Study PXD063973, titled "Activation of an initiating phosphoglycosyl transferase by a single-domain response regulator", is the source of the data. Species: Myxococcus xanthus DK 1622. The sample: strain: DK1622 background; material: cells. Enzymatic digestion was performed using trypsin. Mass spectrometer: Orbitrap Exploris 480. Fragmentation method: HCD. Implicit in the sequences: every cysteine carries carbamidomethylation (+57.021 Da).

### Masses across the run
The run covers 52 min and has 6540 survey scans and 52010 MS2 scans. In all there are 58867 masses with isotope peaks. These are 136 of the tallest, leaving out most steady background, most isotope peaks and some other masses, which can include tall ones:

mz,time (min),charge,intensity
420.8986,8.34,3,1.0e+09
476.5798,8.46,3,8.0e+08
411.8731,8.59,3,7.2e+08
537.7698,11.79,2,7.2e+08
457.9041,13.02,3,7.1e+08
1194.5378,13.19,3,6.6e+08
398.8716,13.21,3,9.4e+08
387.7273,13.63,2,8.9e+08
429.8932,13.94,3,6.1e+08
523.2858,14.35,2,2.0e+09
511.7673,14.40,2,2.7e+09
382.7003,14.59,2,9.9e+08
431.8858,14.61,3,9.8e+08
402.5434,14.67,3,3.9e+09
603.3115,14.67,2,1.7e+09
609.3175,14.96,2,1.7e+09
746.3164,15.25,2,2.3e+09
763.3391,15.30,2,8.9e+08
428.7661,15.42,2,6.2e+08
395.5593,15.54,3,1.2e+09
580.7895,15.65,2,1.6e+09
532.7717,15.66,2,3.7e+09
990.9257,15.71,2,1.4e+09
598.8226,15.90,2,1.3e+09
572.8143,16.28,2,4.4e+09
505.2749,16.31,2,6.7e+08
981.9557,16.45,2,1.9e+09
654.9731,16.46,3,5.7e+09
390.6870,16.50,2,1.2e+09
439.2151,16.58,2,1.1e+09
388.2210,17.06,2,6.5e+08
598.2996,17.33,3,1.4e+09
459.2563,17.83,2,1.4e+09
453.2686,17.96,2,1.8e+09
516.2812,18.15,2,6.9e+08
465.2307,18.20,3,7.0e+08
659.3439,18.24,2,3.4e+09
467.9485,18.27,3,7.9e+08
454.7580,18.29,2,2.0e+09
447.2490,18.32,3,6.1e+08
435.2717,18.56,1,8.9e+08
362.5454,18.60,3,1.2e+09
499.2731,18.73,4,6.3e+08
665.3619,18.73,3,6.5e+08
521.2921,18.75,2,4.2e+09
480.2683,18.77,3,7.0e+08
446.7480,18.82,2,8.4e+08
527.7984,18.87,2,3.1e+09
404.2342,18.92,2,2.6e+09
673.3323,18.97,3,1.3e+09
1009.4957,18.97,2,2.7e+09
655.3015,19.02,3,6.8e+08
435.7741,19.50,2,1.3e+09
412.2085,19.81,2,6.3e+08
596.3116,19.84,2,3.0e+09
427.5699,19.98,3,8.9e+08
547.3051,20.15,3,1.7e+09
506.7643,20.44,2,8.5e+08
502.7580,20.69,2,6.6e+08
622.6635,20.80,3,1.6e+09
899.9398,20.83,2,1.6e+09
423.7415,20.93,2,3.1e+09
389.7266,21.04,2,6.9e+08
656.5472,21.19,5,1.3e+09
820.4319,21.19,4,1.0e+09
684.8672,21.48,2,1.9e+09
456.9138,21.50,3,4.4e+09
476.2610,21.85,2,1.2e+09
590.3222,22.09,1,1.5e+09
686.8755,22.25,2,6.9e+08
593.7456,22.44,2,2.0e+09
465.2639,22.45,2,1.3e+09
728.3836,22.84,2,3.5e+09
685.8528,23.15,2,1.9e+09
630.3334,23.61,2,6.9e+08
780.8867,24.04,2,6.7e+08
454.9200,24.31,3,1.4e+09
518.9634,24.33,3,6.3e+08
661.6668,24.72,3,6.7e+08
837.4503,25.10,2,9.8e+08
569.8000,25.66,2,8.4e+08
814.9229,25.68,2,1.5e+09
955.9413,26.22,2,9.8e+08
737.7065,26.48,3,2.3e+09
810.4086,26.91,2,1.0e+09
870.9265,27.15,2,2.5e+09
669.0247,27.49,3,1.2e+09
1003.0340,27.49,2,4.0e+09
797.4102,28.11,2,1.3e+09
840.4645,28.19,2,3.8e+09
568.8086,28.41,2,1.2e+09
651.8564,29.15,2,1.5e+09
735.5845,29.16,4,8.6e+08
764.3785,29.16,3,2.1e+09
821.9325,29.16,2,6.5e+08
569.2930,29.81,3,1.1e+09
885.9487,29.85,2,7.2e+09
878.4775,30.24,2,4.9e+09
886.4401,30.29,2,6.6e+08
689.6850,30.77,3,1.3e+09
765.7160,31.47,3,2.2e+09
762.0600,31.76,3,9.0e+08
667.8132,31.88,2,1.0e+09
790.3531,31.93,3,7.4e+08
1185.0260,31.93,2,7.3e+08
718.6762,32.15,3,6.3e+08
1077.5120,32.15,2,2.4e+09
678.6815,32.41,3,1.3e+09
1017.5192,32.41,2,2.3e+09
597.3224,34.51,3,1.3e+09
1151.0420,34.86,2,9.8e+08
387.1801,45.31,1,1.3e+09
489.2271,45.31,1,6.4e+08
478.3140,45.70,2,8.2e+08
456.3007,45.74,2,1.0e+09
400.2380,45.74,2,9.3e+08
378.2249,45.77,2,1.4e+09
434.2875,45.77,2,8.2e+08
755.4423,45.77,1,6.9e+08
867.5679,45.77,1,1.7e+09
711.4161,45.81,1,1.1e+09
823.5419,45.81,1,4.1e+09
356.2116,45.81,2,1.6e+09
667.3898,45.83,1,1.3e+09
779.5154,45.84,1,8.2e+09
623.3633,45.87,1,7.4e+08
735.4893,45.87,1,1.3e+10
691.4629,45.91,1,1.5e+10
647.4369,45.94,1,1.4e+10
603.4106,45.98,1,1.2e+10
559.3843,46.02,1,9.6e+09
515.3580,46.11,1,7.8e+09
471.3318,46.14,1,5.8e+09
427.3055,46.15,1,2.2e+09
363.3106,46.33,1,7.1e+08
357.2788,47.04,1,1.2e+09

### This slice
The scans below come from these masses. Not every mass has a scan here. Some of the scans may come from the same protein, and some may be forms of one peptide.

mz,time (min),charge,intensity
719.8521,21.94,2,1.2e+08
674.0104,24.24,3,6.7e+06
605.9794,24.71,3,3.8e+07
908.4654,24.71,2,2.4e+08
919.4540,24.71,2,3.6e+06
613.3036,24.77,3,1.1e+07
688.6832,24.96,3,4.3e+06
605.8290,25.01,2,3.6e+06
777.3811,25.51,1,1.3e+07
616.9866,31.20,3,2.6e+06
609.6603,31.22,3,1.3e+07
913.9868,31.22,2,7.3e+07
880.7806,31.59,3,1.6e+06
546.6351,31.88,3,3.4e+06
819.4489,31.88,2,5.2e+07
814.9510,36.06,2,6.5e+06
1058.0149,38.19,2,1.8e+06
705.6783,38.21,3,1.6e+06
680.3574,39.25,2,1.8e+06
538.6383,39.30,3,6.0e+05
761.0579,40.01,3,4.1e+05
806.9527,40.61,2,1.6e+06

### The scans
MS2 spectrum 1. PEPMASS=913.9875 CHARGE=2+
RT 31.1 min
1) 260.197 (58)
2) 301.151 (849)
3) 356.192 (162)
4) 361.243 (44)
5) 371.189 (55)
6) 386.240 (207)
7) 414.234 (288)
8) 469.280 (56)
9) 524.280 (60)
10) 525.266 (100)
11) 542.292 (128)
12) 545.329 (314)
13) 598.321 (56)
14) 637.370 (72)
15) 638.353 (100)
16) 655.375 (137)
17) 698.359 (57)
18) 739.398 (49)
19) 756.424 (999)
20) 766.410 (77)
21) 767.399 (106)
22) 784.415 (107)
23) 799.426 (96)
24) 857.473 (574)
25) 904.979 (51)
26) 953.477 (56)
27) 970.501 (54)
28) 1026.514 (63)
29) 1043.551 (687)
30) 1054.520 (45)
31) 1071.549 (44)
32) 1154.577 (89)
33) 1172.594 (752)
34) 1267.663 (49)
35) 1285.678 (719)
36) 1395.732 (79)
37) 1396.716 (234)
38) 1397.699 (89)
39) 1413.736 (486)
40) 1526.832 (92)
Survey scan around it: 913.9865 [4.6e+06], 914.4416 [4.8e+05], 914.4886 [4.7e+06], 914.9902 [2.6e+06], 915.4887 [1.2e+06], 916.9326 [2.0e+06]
Plausible peptides: {"SVNIQLEWTPNPSTLK": "99%"}
Assignments: 260.197 = y2, 301.151 = b3, 356.192 = NIQ internal, 361.243 = y3, 386.240 = a4, 414.234 = b4, 469.280 = NIQL internal, 524.280 = b5-H2O, 525.266 = b5-NH3, 542.292 = b5, 545.329 = y5, 637.370 = b6-H2O, 638.353 = b6-NH3, 655.375 = b6, 739.398 = y7-NH3, 756.424 = y7, 766.410 = b7-H2O, 767.399 = b7-NH3, 784.415 = b7, 857.473 = y8, 904.979 = precursor-H2O(2+), 953.477 = b8-NH3, 970.501 = b8, 1043.551 = y9, 1054.520 = b9-NH3, 1071.549 = b9, 1154.577 = y10-H2O, 1172.594 = y10, 1267.663 = y11-H2O, 1285.678 = y11, 1395.732 = y12-H2O, 1396.716 = y12-NH3, 1413.736 = y12, 1526.832 = y13

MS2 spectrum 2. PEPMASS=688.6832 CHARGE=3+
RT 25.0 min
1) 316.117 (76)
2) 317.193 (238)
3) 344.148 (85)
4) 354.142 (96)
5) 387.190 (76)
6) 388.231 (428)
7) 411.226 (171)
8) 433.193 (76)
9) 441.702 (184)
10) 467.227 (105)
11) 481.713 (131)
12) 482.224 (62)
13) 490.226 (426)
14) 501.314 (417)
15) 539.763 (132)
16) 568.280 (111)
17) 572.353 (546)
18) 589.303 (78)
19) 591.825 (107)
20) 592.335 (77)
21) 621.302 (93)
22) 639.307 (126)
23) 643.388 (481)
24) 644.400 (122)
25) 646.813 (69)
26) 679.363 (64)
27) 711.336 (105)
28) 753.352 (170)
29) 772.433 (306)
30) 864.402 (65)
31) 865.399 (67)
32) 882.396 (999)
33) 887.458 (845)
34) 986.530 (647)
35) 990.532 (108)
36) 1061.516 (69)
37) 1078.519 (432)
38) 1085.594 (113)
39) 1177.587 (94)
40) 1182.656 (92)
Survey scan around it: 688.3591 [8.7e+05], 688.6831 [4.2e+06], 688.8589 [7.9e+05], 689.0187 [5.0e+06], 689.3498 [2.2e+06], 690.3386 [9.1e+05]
Plausible peptides: {"DTHLTANEPVVDEAALAAAR": "99%"}
Assignments: 316.117 = DEA internal, 317.193 = y3, 344.148 = VDE internal, 354.142 = b3, 388.231 = y4, 411.226 = PVVD internal, 433.193 = b8-NH3(2+), 441.702 = b8(2+), 467.227 = b4, 481.713 = b9-NH3(2+), 490.226 = b9(2+), 501.314 = y5, 539.763 = b10(2+), 568.280 = b5, 572.353 = y6, 589.303 = b11(2+), 591.825 = y12(2+), 621.302 = b6-H2O, 639.307 = b6, 643.388 = y7, 646.813 = b12(2+), 711.336 = b13(2+), 753.352 = b7, 772.433 = y8, 882.396 = b8, 887.458 = y9, 986.530 = y10, 1078.519 = b10, 1085.594 = y11, 1177.587 = b11, 1182.656 = y12

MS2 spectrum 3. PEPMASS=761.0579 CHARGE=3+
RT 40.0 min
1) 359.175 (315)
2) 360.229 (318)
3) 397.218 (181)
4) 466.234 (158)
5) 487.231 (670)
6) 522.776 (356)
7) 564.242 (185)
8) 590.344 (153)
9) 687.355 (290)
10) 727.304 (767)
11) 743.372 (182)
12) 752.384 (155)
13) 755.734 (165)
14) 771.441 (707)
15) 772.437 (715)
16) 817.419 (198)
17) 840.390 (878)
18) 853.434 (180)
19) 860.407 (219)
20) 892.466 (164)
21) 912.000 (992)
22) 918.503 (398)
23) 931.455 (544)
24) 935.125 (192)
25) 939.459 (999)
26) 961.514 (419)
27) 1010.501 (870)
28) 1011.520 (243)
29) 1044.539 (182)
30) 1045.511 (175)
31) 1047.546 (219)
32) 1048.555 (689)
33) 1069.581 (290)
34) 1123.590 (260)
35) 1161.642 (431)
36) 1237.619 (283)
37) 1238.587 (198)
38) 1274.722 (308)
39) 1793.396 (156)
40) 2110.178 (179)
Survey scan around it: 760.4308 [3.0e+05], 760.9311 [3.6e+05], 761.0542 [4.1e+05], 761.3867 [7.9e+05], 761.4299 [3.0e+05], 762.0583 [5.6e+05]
Plausible peptides: {"LNPAYTEAALNLAVIYNDMGK": "90%"}
Assignments: 564.242 = y5, 727.304 = y6, 840.390 = y7, 853.434 = y16-NH3(2+), 860.407 = b8, 931.455 = b9, 939.459 = y8, 1010.501 = y9, 1044.539 = b10, 1123.590 = y10, 1237.619 = y11

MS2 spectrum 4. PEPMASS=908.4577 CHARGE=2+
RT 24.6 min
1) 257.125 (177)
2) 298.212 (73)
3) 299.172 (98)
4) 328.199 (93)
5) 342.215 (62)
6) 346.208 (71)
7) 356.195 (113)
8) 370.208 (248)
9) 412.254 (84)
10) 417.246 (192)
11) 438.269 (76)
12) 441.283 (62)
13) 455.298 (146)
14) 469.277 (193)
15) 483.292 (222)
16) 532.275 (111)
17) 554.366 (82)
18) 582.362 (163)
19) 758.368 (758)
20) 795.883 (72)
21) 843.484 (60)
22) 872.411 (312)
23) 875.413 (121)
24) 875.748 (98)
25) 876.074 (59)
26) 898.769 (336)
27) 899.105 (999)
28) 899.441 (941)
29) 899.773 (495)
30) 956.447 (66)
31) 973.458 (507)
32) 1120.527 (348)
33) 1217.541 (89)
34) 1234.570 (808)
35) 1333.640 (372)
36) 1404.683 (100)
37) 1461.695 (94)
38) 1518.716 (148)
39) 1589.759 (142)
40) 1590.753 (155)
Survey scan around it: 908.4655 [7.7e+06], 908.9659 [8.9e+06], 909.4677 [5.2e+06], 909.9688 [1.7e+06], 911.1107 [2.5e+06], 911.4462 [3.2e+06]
Plausible peptides: {"LLAGGAVNFTNPEDAQAK": "90%"}
Assignments: 257.125 = AGGA internal, 298.212 = b3, 299.172 = LAGG internal, 328.199 = y3-H2O, 346.208 = y3, 412.254 = b5, 417.246 = y4, 455.298 = a6, 483.292 = b6, 532.275 = y5, 554.366 = a7, 582.362 = b7, 758.368 = y7, 872.411 = y8, 973.458 = y9, 1120.527 = y10, 1217.541 = y11-NH3, 1234.570 = y11, 1333.640 = y12, 1404.683 = y13, 1461.695 = y14, 1518.716 = y15, 1589.759 = y16, 1590.753 = y16+i

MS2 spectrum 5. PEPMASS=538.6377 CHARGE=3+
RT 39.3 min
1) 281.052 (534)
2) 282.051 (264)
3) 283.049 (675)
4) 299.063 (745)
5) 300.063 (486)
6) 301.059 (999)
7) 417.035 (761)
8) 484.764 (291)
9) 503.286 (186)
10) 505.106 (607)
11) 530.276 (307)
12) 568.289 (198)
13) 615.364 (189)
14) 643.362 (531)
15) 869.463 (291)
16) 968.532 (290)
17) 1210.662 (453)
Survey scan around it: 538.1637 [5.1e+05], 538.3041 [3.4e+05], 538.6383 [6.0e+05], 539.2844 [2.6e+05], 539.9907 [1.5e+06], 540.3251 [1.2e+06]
Plausible peptides: {"LREMIPEVLEVVSV via the M+1 peak": "90%"}
Assignments: 484.764 = b8(2+), 530.276 = b4, 643.362 = b5, 869.463 = b7, 968.532 = b8, 1210.662 = b10

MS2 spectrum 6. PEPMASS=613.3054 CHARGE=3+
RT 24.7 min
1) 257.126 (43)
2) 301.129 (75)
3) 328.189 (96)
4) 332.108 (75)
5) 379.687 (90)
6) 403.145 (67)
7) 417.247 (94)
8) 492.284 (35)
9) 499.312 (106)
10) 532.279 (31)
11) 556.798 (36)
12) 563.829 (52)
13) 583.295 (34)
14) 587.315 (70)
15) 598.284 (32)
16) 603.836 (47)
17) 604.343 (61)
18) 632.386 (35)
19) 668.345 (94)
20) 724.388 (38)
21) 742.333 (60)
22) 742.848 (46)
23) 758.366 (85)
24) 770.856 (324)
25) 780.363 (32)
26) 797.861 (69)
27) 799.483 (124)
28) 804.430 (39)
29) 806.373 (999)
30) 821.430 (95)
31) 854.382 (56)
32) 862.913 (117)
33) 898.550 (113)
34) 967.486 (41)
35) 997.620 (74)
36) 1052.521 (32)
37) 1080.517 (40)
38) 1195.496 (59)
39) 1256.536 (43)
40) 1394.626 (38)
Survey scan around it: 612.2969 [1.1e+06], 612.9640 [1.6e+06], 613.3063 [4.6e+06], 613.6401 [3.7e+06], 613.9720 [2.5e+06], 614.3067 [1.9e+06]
Plausible peptides: {"LLAGGAVNFTNPEDAQAK with a sodium ion in place of a proton (+21.982 Da) (unlocalised)": "40%", "anything else": "60%"}
Assignments: 257.126 = AGGA internal, 417.247 = y4, 532.279 = y5, 742.333 = y14(2+), 770.856 = y15(2+), 780.363 = y7, 797.861 = y16-NH3(2+), 806.373 = y16(2+), 862.913 = y17(2+), 1256.536 = y11

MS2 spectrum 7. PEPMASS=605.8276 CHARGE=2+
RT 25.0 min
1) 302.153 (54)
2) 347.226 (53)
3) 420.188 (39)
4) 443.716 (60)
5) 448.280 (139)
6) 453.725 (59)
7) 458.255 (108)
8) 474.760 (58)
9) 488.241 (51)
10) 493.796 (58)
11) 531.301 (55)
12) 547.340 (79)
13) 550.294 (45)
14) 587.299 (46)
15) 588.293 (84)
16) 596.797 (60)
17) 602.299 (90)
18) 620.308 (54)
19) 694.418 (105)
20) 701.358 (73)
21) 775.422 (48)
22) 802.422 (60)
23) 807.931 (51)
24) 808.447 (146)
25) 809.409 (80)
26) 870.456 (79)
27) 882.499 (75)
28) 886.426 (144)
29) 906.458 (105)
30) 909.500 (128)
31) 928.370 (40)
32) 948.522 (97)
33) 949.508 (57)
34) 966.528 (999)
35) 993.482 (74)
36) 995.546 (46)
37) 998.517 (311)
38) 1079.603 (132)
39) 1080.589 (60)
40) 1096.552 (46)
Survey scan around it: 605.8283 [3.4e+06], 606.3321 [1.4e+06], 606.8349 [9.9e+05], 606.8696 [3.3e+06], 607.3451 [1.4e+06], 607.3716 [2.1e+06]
Plausible peptides: {"MIGTNFVTVTK": "99%"}
Assignments: 302.153 = b3, 347.226 = y3, 420.188 = GTNF internal, 448.280 = y4, 474.760 = y9-H2O(2+), 531.301 = y10-H2O(2+), 547.340 = y5, 694.418 = y6, 808.447 = y7, 909.500 = y8, 948.522 = y9-H2O, 949.508 = y9-NH3, 966.528 = y9, 1079.603 = y10

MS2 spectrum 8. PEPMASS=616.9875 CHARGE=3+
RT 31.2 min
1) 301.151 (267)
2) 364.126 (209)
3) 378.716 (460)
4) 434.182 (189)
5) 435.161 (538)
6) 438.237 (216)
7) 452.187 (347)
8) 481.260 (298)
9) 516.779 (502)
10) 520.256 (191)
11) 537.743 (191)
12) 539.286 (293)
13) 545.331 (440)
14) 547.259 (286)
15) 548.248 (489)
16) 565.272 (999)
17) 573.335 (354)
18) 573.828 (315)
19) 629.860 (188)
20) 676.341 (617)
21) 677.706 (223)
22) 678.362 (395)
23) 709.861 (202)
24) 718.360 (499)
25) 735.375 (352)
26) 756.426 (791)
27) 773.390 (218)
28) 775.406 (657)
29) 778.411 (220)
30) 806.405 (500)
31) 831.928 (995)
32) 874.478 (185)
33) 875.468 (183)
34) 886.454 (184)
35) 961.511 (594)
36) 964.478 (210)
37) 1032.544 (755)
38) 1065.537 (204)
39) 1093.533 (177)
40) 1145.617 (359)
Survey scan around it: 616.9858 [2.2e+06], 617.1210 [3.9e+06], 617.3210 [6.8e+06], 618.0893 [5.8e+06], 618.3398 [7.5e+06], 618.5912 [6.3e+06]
Plausible peptides: {"SVNIQLEWTPNPSTLK with a sodium ion in place of a proton (+21.982 Da); the site is not settled": "40%", "anything else": "60%"}
Assignments: 301.151 = b3, 378.716 = y7(2+), 545.331 = y5, 718.360 = y12(2+), 756.426 = y7, 778.411 = a7, 806.405 = b7, 831.928 = y14(2+), 1065.537 = a9, 1093.533 = b9

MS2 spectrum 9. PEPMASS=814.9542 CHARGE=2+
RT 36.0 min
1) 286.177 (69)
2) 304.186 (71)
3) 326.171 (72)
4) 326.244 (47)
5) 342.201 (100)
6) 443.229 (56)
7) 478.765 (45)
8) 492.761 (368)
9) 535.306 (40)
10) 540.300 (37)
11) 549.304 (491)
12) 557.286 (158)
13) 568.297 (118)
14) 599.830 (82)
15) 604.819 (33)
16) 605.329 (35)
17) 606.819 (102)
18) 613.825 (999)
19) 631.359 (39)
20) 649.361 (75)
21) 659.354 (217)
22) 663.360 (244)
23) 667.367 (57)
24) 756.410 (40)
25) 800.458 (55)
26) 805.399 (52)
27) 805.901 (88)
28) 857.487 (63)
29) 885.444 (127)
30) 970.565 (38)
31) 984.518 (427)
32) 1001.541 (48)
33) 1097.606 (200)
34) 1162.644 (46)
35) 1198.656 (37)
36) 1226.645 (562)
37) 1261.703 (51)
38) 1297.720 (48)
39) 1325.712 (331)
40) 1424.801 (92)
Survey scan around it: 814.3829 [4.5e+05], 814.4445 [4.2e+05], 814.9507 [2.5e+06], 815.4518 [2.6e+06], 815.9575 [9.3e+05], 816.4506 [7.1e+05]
Plausible peptides: {"LREM[Oxidation]IPEVLEVVSV": "90%"}
Assignments: 286.177 = y3-H2O, 304.186 = y3, 326.171 = PEV internal, 342.201 = EVL internal, 443.229 = b7(2+), 492.761 = b8(2+), 540.300 = b9-H2O(2+), 549.304 = b9(2+), 568.297 = PEVLE internal, 604.819 = b10-H2O(2+), 613.825 = b10(2+), 631.359 = a5, 659.354 = b5, 663.360 = b11(2+), 667.367 = PEVLEV internal, 756.410 = b6, 885.444 = b7, 984.518 = b8, 1097.606 = b9, 1162.644 = b10-CH4SO, 1198.656 = a10, 1226.645 = b10, 1297.720 = a11, 1325.712 = b11

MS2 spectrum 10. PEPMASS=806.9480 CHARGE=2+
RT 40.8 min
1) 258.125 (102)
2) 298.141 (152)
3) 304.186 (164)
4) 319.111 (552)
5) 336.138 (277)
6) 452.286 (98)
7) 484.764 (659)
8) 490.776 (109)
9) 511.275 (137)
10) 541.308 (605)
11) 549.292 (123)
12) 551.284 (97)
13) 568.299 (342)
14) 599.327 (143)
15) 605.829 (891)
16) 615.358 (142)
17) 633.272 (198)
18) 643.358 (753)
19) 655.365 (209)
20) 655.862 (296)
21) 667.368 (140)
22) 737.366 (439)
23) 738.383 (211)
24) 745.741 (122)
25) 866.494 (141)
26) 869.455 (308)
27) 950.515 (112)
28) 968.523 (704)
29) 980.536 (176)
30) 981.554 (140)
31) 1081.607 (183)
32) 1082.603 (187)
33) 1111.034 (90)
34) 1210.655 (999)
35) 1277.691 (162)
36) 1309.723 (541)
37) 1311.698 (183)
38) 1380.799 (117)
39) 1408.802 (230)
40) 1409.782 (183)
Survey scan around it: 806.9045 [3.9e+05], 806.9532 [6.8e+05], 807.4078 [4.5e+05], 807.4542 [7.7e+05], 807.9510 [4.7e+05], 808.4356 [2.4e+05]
Against scan 9, the neutral mass is about 16.01 Da lighter. The peaks in common include scan 9's y3. Shifted by that mass, divided by the ion's charge: scan 9's b8 to 968.523, b8(2+) to 484.764, b9 to 1081.607, b9(2+) to 541.308, b10 to 1210.655.
Plausible peptides: {"LREMIPEVLEVVSV": "90%"}
Assignments: 304.186 = y3, 484.764 = b8(2+), 541.308 = b9(2+), 568.299 = PEVLE internal, 605.829 = b10(2+), 643.358 = b5, 655.365 = b11(2+), 655.862 = b11(2+)+i, 667.368 = PEVLEV internal, 869.455 = b7, 950.515 = b8-H2O, 968.523 = b8, 1081.607 = b9, 1082.603 = b9+i, 1210.655 = b10, 1309.723 = b11, 1380.799 = a12, 1408.802 = b12

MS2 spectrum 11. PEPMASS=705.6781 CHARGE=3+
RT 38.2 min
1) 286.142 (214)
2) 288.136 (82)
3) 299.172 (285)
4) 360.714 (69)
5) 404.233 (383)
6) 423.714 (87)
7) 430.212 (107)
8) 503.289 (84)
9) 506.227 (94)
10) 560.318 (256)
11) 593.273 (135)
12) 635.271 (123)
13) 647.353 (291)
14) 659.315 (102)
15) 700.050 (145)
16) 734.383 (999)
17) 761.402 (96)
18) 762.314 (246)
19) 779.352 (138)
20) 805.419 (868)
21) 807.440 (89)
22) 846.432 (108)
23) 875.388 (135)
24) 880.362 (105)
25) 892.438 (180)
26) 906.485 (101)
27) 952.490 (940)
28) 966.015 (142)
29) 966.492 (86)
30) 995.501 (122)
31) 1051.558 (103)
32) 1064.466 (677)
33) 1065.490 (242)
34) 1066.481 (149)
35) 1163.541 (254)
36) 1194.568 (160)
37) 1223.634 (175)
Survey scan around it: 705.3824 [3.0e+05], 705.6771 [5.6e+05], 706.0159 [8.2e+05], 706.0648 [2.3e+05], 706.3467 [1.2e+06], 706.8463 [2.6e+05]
Plausible peptides: {"IANMYGEIGDVFASSGVWAK": "99%"}
Assignments: 286.142 = IGD internal, 299.172 = b3, 404.233 = y3, 430.212 = b4, 560.318 = y5, 593.273 = b5, 647.353 = y6, 734.383 = y7, 762.314 = b7-NH3, 779.352 = b7, 805.419 = y8, 875.388 = b8-NH3, 952.490 = y9, 1051.558 = y10, 1064.466 = b10, 1163.541 = b11

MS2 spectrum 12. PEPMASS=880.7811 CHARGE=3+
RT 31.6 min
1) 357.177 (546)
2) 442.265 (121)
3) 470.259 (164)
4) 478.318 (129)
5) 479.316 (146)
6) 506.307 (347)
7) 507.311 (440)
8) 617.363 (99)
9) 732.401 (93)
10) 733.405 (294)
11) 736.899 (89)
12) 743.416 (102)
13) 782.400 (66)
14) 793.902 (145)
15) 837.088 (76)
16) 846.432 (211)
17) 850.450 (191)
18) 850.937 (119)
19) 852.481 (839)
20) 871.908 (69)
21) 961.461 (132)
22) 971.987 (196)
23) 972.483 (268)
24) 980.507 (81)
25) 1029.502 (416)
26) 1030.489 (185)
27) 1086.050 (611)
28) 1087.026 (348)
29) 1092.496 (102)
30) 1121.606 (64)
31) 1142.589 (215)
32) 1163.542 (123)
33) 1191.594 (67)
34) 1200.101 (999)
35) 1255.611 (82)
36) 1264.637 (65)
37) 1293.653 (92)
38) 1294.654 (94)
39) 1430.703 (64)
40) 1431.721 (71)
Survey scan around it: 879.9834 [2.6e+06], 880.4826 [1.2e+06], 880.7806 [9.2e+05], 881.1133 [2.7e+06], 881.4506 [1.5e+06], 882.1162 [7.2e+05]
Plausible peptides: {"IQDILDNEIRPAVAMDGGDITLDR": "99%"}
Assignments: 357.177 = b3, 442.265 = a4, 470.259 = b4, 617.363 = y5, 732.401 = y6, 793.902 = y15(2+), 846.432 = y8, 850.450 = y16(2+), 961.461 = y9, 971.987 = y18(2+), 972.483 = y18(2+)+i, 1029.502 = y19(2+), 1086.050 = y20(2+), 1092.496 = y10, 1142.589 = y21(2+), 1163.542 = y11, 1191.594 = y22-NH3(2+), 1200.101 = y22(2+), 1255.611 = y23-NH3(2+), 1430.703 = y14

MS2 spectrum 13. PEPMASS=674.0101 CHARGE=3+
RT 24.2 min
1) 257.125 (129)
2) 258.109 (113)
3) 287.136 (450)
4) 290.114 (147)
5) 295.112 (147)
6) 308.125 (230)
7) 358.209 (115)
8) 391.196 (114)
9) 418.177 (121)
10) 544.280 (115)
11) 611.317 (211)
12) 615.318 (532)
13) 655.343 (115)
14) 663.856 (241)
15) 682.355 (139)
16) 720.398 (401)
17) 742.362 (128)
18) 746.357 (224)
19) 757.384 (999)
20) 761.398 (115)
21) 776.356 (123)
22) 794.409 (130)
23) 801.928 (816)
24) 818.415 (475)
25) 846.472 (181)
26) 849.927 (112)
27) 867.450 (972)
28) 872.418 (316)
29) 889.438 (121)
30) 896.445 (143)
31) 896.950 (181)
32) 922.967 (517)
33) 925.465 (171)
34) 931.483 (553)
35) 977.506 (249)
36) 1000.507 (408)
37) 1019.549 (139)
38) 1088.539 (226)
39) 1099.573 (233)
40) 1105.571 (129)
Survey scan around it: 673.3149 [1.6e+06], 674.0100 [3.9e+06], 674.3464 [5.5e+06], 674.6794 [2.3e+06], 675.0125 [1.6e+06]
Plausible peptides: {"SAQMYLNLVKDPGKAEQAG": "99%"}
Assignments: 257.125 = y3-H2O, 258.109 = y3-NH3, 287.136 = b3, 295.112 = MY internal, 391.196 = YLN internal, 418.177 = b4, 611.317 = PGKAEQ internal, 655.343 = y13-NH3(2+), 663.856 = y13(2+), 720.398 = y14(2+), 757.384 = y8, 801.928 = y15(2+), 867.450 = y16(2+), 872.418 = y9, 922.967 = y17-NH3(2+), 931.483 = y17(2+), 1000.507 = y10, 1099.573 = y11

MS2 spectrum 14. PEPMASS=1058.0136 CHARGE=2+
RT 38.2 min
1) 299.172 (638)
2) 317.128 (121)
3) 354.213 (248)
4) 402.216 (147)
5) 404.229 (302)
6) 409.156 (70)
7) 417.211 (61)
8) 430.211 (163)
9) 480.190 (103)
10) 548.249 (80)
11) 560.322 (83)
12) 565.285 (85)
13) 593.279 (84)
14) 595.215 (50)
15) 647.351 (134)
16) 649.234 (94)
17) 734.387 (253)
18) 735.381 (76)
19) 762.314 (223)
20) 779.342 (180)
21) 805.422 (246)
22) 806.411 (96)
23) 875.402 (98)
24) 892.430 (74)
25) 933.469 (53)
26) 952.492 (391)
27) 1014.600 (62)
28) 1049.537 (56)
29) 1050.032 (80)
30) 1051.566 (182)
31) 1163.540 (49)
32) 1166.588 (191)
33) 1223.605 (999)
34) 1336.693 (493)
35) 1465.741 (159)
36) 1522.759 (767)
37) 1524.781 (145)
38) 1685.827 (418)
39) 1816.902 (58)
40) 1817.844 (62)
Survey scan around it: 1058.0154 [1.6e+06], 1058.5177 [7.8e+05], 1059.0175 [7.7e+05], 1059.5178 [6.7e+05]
The same neutral mass as scan 11, at another charge and at about the same time. Shared peaks include that scan's b11, y3, y5, y6, y7, y8, y9 and y10.
Plausible peptides: {"IANMYGEIGDVFASSGVWAK": "99%"}
Assignments: 299.172 = b3, 317.128 = ANM internal, 402.216 = a4, 404.229 = y3, 409.156 = NMY internal, 430.211 = b4, 480.190 = ANMY internal, 560.322 = y5, 565.285 = a5, 593.279 = b5, 647.351 = y6, 734.387 = y7, 762.314 = b7-NH3, 779.342 = b7, 805.422 = y8, 875.402 = b8-NH3, 892.430 = b8, 952.492 = y9, 1051.566 = y10, 1163.540 = b11, 1166.588 = y11, 1223.605 = y12, 1336.693 = y13, 1465.741 = y14, 1522.759 = y15, 1685.827 = y16

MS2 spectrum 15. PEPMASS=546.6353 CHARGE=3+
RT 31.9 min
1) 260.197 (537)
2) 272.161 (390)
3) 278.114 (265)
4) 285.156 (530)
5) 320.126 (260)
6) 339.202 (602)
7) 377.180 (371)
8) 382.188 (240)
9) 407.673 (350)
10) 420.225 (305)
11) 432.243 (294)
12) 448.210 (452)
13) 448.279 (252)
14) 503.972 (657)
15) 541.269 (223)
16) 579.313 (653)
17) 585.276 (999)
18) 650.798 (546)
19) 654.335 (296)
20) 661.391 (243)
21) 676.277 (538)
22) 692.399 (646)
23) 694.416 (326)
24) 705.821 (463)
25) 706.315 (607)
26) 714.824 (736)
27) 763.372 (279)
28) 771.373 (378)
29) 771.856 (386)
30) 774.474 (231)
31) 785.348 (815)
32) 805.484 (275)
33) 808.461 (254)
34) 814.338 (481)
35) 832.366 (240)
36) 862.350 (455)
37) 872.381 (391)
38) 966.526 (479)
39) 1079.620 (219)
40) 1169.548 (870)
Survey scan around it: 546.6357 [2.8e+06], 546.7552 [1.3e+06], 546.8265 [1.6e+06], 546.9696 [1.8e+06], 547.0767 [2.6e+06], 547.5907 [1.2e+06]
Relative to scan 7, the neutral mass is about 427.24 Da heavier. The peaks in common include scan 7's y4, y6, y7, y9 and y10.
Plausible peptides: {"GVTAVMIGTNFVTVTK": "90%"}
Assignments: 339.202 = y6-NH3(2+), 448.279 = y4, 694.416 = y6, 808.461 = y7, 966.526 = y9, 1079.620 = y10

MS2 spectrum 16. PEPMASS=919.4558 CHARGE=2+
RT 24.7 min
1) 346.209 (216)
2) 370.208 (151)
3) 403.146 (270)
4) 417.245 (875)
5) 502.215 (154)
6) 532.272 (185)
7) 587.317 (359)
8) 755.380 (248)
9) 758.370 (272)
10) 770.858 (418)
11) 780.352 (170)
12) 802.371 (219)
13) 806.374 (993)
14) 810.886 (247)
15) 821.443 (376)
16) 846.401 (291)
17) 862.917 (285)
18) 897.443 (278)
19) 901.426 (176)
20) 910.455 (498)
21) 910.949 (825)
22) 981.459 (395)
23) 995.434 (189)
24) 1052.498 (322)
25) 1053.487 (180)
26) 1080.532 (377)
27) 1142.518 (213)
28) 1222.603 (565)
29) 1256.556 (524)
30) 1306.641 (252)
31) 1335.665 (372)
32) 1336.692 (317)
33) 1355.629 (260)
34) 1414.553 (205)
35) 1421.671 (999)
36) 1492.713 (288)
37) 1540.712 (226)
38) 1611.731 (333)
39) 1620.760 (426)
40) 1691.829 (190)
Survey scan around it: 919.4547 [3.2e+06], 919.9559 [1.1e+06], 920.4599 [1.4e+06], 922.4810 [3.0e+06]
Relative to scan 4, the neutral mass is about 22.00 Da heavier. Recurring here: that scan's y3, y4 and y5. Moved by the same mass: scan 4's y7 to 780.352, y9 to 995.434, y10 to 1142.518, y11 to 1256.556, y12 to 1355.629.
Plausible peptides: {"LLAGGAVNFTNPEDAQAK with a sodium ion in place of a proton (+21.982 Da); the site is not settled": "90%"}
Assignments: 346.209 = y3, 417.245 = y4, 532.272 = y5, 770.858 = y15(2+), 780.352 = y7, 806.374 = y16(2+), 862.917 = y17(2+), 910.455 = precursor-H2O(2+), 910.949 = precursor-NH3(2+), 995.434 = y9, 1142.518 = y10, 1256.556 = y11, 1306.641 = b13, 1355.629 = y12, 1421.671 = b14, 1492.713 = b15, 1540.712 = y15, 1611.731 = y16, 1620.760 = b16, 1691.829 = b17

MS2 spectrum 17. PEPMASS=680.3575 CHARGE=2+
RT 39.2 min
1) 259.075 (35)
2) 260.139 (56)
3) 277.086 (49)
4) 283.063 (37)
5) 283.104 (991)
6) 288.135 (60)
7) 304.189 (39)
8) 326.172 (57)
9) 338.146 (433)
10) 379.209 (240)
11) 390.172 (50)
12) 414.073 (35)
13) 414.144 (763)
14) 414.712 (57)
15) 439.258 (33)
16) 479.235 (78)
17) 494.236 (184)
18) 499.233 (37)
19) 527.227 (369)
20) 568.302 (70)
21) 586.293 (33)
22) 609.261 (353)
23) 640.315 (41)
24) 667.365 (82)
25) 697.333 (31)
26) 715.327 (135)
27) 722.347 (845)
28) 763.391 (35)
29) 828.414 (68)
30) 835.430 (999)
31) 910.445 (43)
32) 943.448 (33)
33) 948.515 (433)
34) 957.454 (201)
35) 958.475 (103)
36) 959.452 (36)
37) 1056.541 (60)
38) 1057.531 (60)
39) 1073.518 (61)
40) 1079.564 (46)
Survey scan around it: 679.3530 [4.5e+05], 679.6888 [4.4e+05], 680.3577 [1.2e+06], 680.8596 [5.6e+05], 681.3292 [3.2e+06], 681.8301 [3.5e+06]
Relative to scan 9, this peptide measures about 269.19 Da lighter. Recurring here: that scan's y3. Moved by the same mass: that scan's b8 to 715.327 (b6 here), b9 to 828.414 (b7 here), b10 to 957.454 (b8 here), b11 to 1056.541 (b9 here).
Plausible peptides: {"EM[Oxidation]IPEVLEVVSV": "90%"}
Assignments: 259.075 = b2-H2O, 277.086 = b2, 304.189 = y3, 326.172 = b3-CH4SO, 390.172 = b3, 697.333 = b6-H2O, 715.327 = b6, 828.414 = b7, 957.454 = b8, 1056.541 = b9

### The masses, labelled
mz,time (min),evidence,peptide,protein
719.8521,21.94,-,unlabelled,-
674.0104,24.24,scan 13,SAQMYLNLVKDPGKAEQAG,Tetratricopeptide repeat protein (Q1DAT8)
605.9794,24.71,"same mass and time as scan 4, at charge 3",LLAGGAVNFTNPEDAQAK,NifU family protein (Q1CZL7)
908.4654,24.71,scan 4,LLAGGAVNFTNPEDAQAK,NifU family protein (Q1CZL7)
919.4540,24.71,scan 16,LLAGGAVNFTNPEDAQAK with a sodium ion in place of a proton (+21.982 Da) (unlocalised),NifU family protein (Q1CZL7)
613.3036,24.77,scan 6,LLAGGAVNFTNPEDAQAK + a sodium ion in place of a proton (+21.982 Da) (site open) (only a guess),"NifU family protein (Q1CZL7), if the peptide is right"
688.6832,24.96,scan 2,DTHLTANEPVVDEAALAAAR,NifU family protein (Q1CZL7)
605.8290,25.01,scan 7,MIGTNFVTVTK,NifU family protein (Q1CZL7)
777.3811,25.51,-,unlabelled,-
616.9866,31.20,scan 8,SVNIQLEWTPNPSTLK with a sodium ion in place of a proton (+21.982 Da) (unlocalised) (only a guess),"NifU family protein (Q1CZL7), if the peptide is right"
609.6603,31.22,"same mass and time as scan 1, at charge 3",SVNIQLEWTPNPSTLK,NifU family protein (Q1CZL7)
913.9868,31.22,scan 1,SVNIQLEWTPNPSTLK,NifU family protein (Q1CZL7)
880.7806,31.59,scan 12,IQDILDNEIRPAVAMDGGDITLDR,NifU family protein (Q1CZL7)
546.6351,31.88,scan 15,GVTAVMIGTNFVTVTK,NifU family protein (Q1CZL7)
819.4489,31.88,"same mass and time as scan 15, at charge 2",GVTAVMIGTNFVTVTK,NifU family protein (Q1CZL7)
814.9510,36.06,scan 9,LREM[Oxidation]IPEVLEVVSV,NifU family protein (Q1CZL7)
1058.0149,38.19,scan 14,IANMYGEIGDVFASSGVWAK,Tetratricopeptide repeat protein (Q1DAT8)
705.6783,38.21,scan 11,IANMYGEIGDVFASSGVWAK,Tetratricopeptide repeat protein (Q1DAT8)
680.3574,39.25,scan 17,EM[Oxidation]IPEVLEVVSV,NifU family protein (Q1CZL7)
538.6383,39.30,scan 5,LREMIPEVLEVVSV via the M+1 peak,NifU family protein (Q1CZL7)
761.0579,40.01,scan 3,LNPAYTEAALNLAVIYNDMGK,Tetratricopeptide repeat protein (Q1DAT8)
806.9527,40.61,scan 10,LREMIPEVLEVVSV,NifU family protein (Q1CZL7)

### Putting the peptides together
- Scans 1, 2, 4, 5, 7, 9, 10, 12, 15, 16 and 17: 8 peptides of NifU family protein (MXAN_6021, Q1CZL7). These scans cover residues 2-17, 24-41, 53-68, 86-105, 120-143 and 175-188 of its 188 residues. Scans 6 and 8 may belong here too.
- Scans 3, 11, 13 and 14: 3 peptides of Tetratricopeptide repeat protein (MXAN_2000, Q1DAT8). These scans cover residues 68-88, 118-137 and 222-240 of its 240 residues.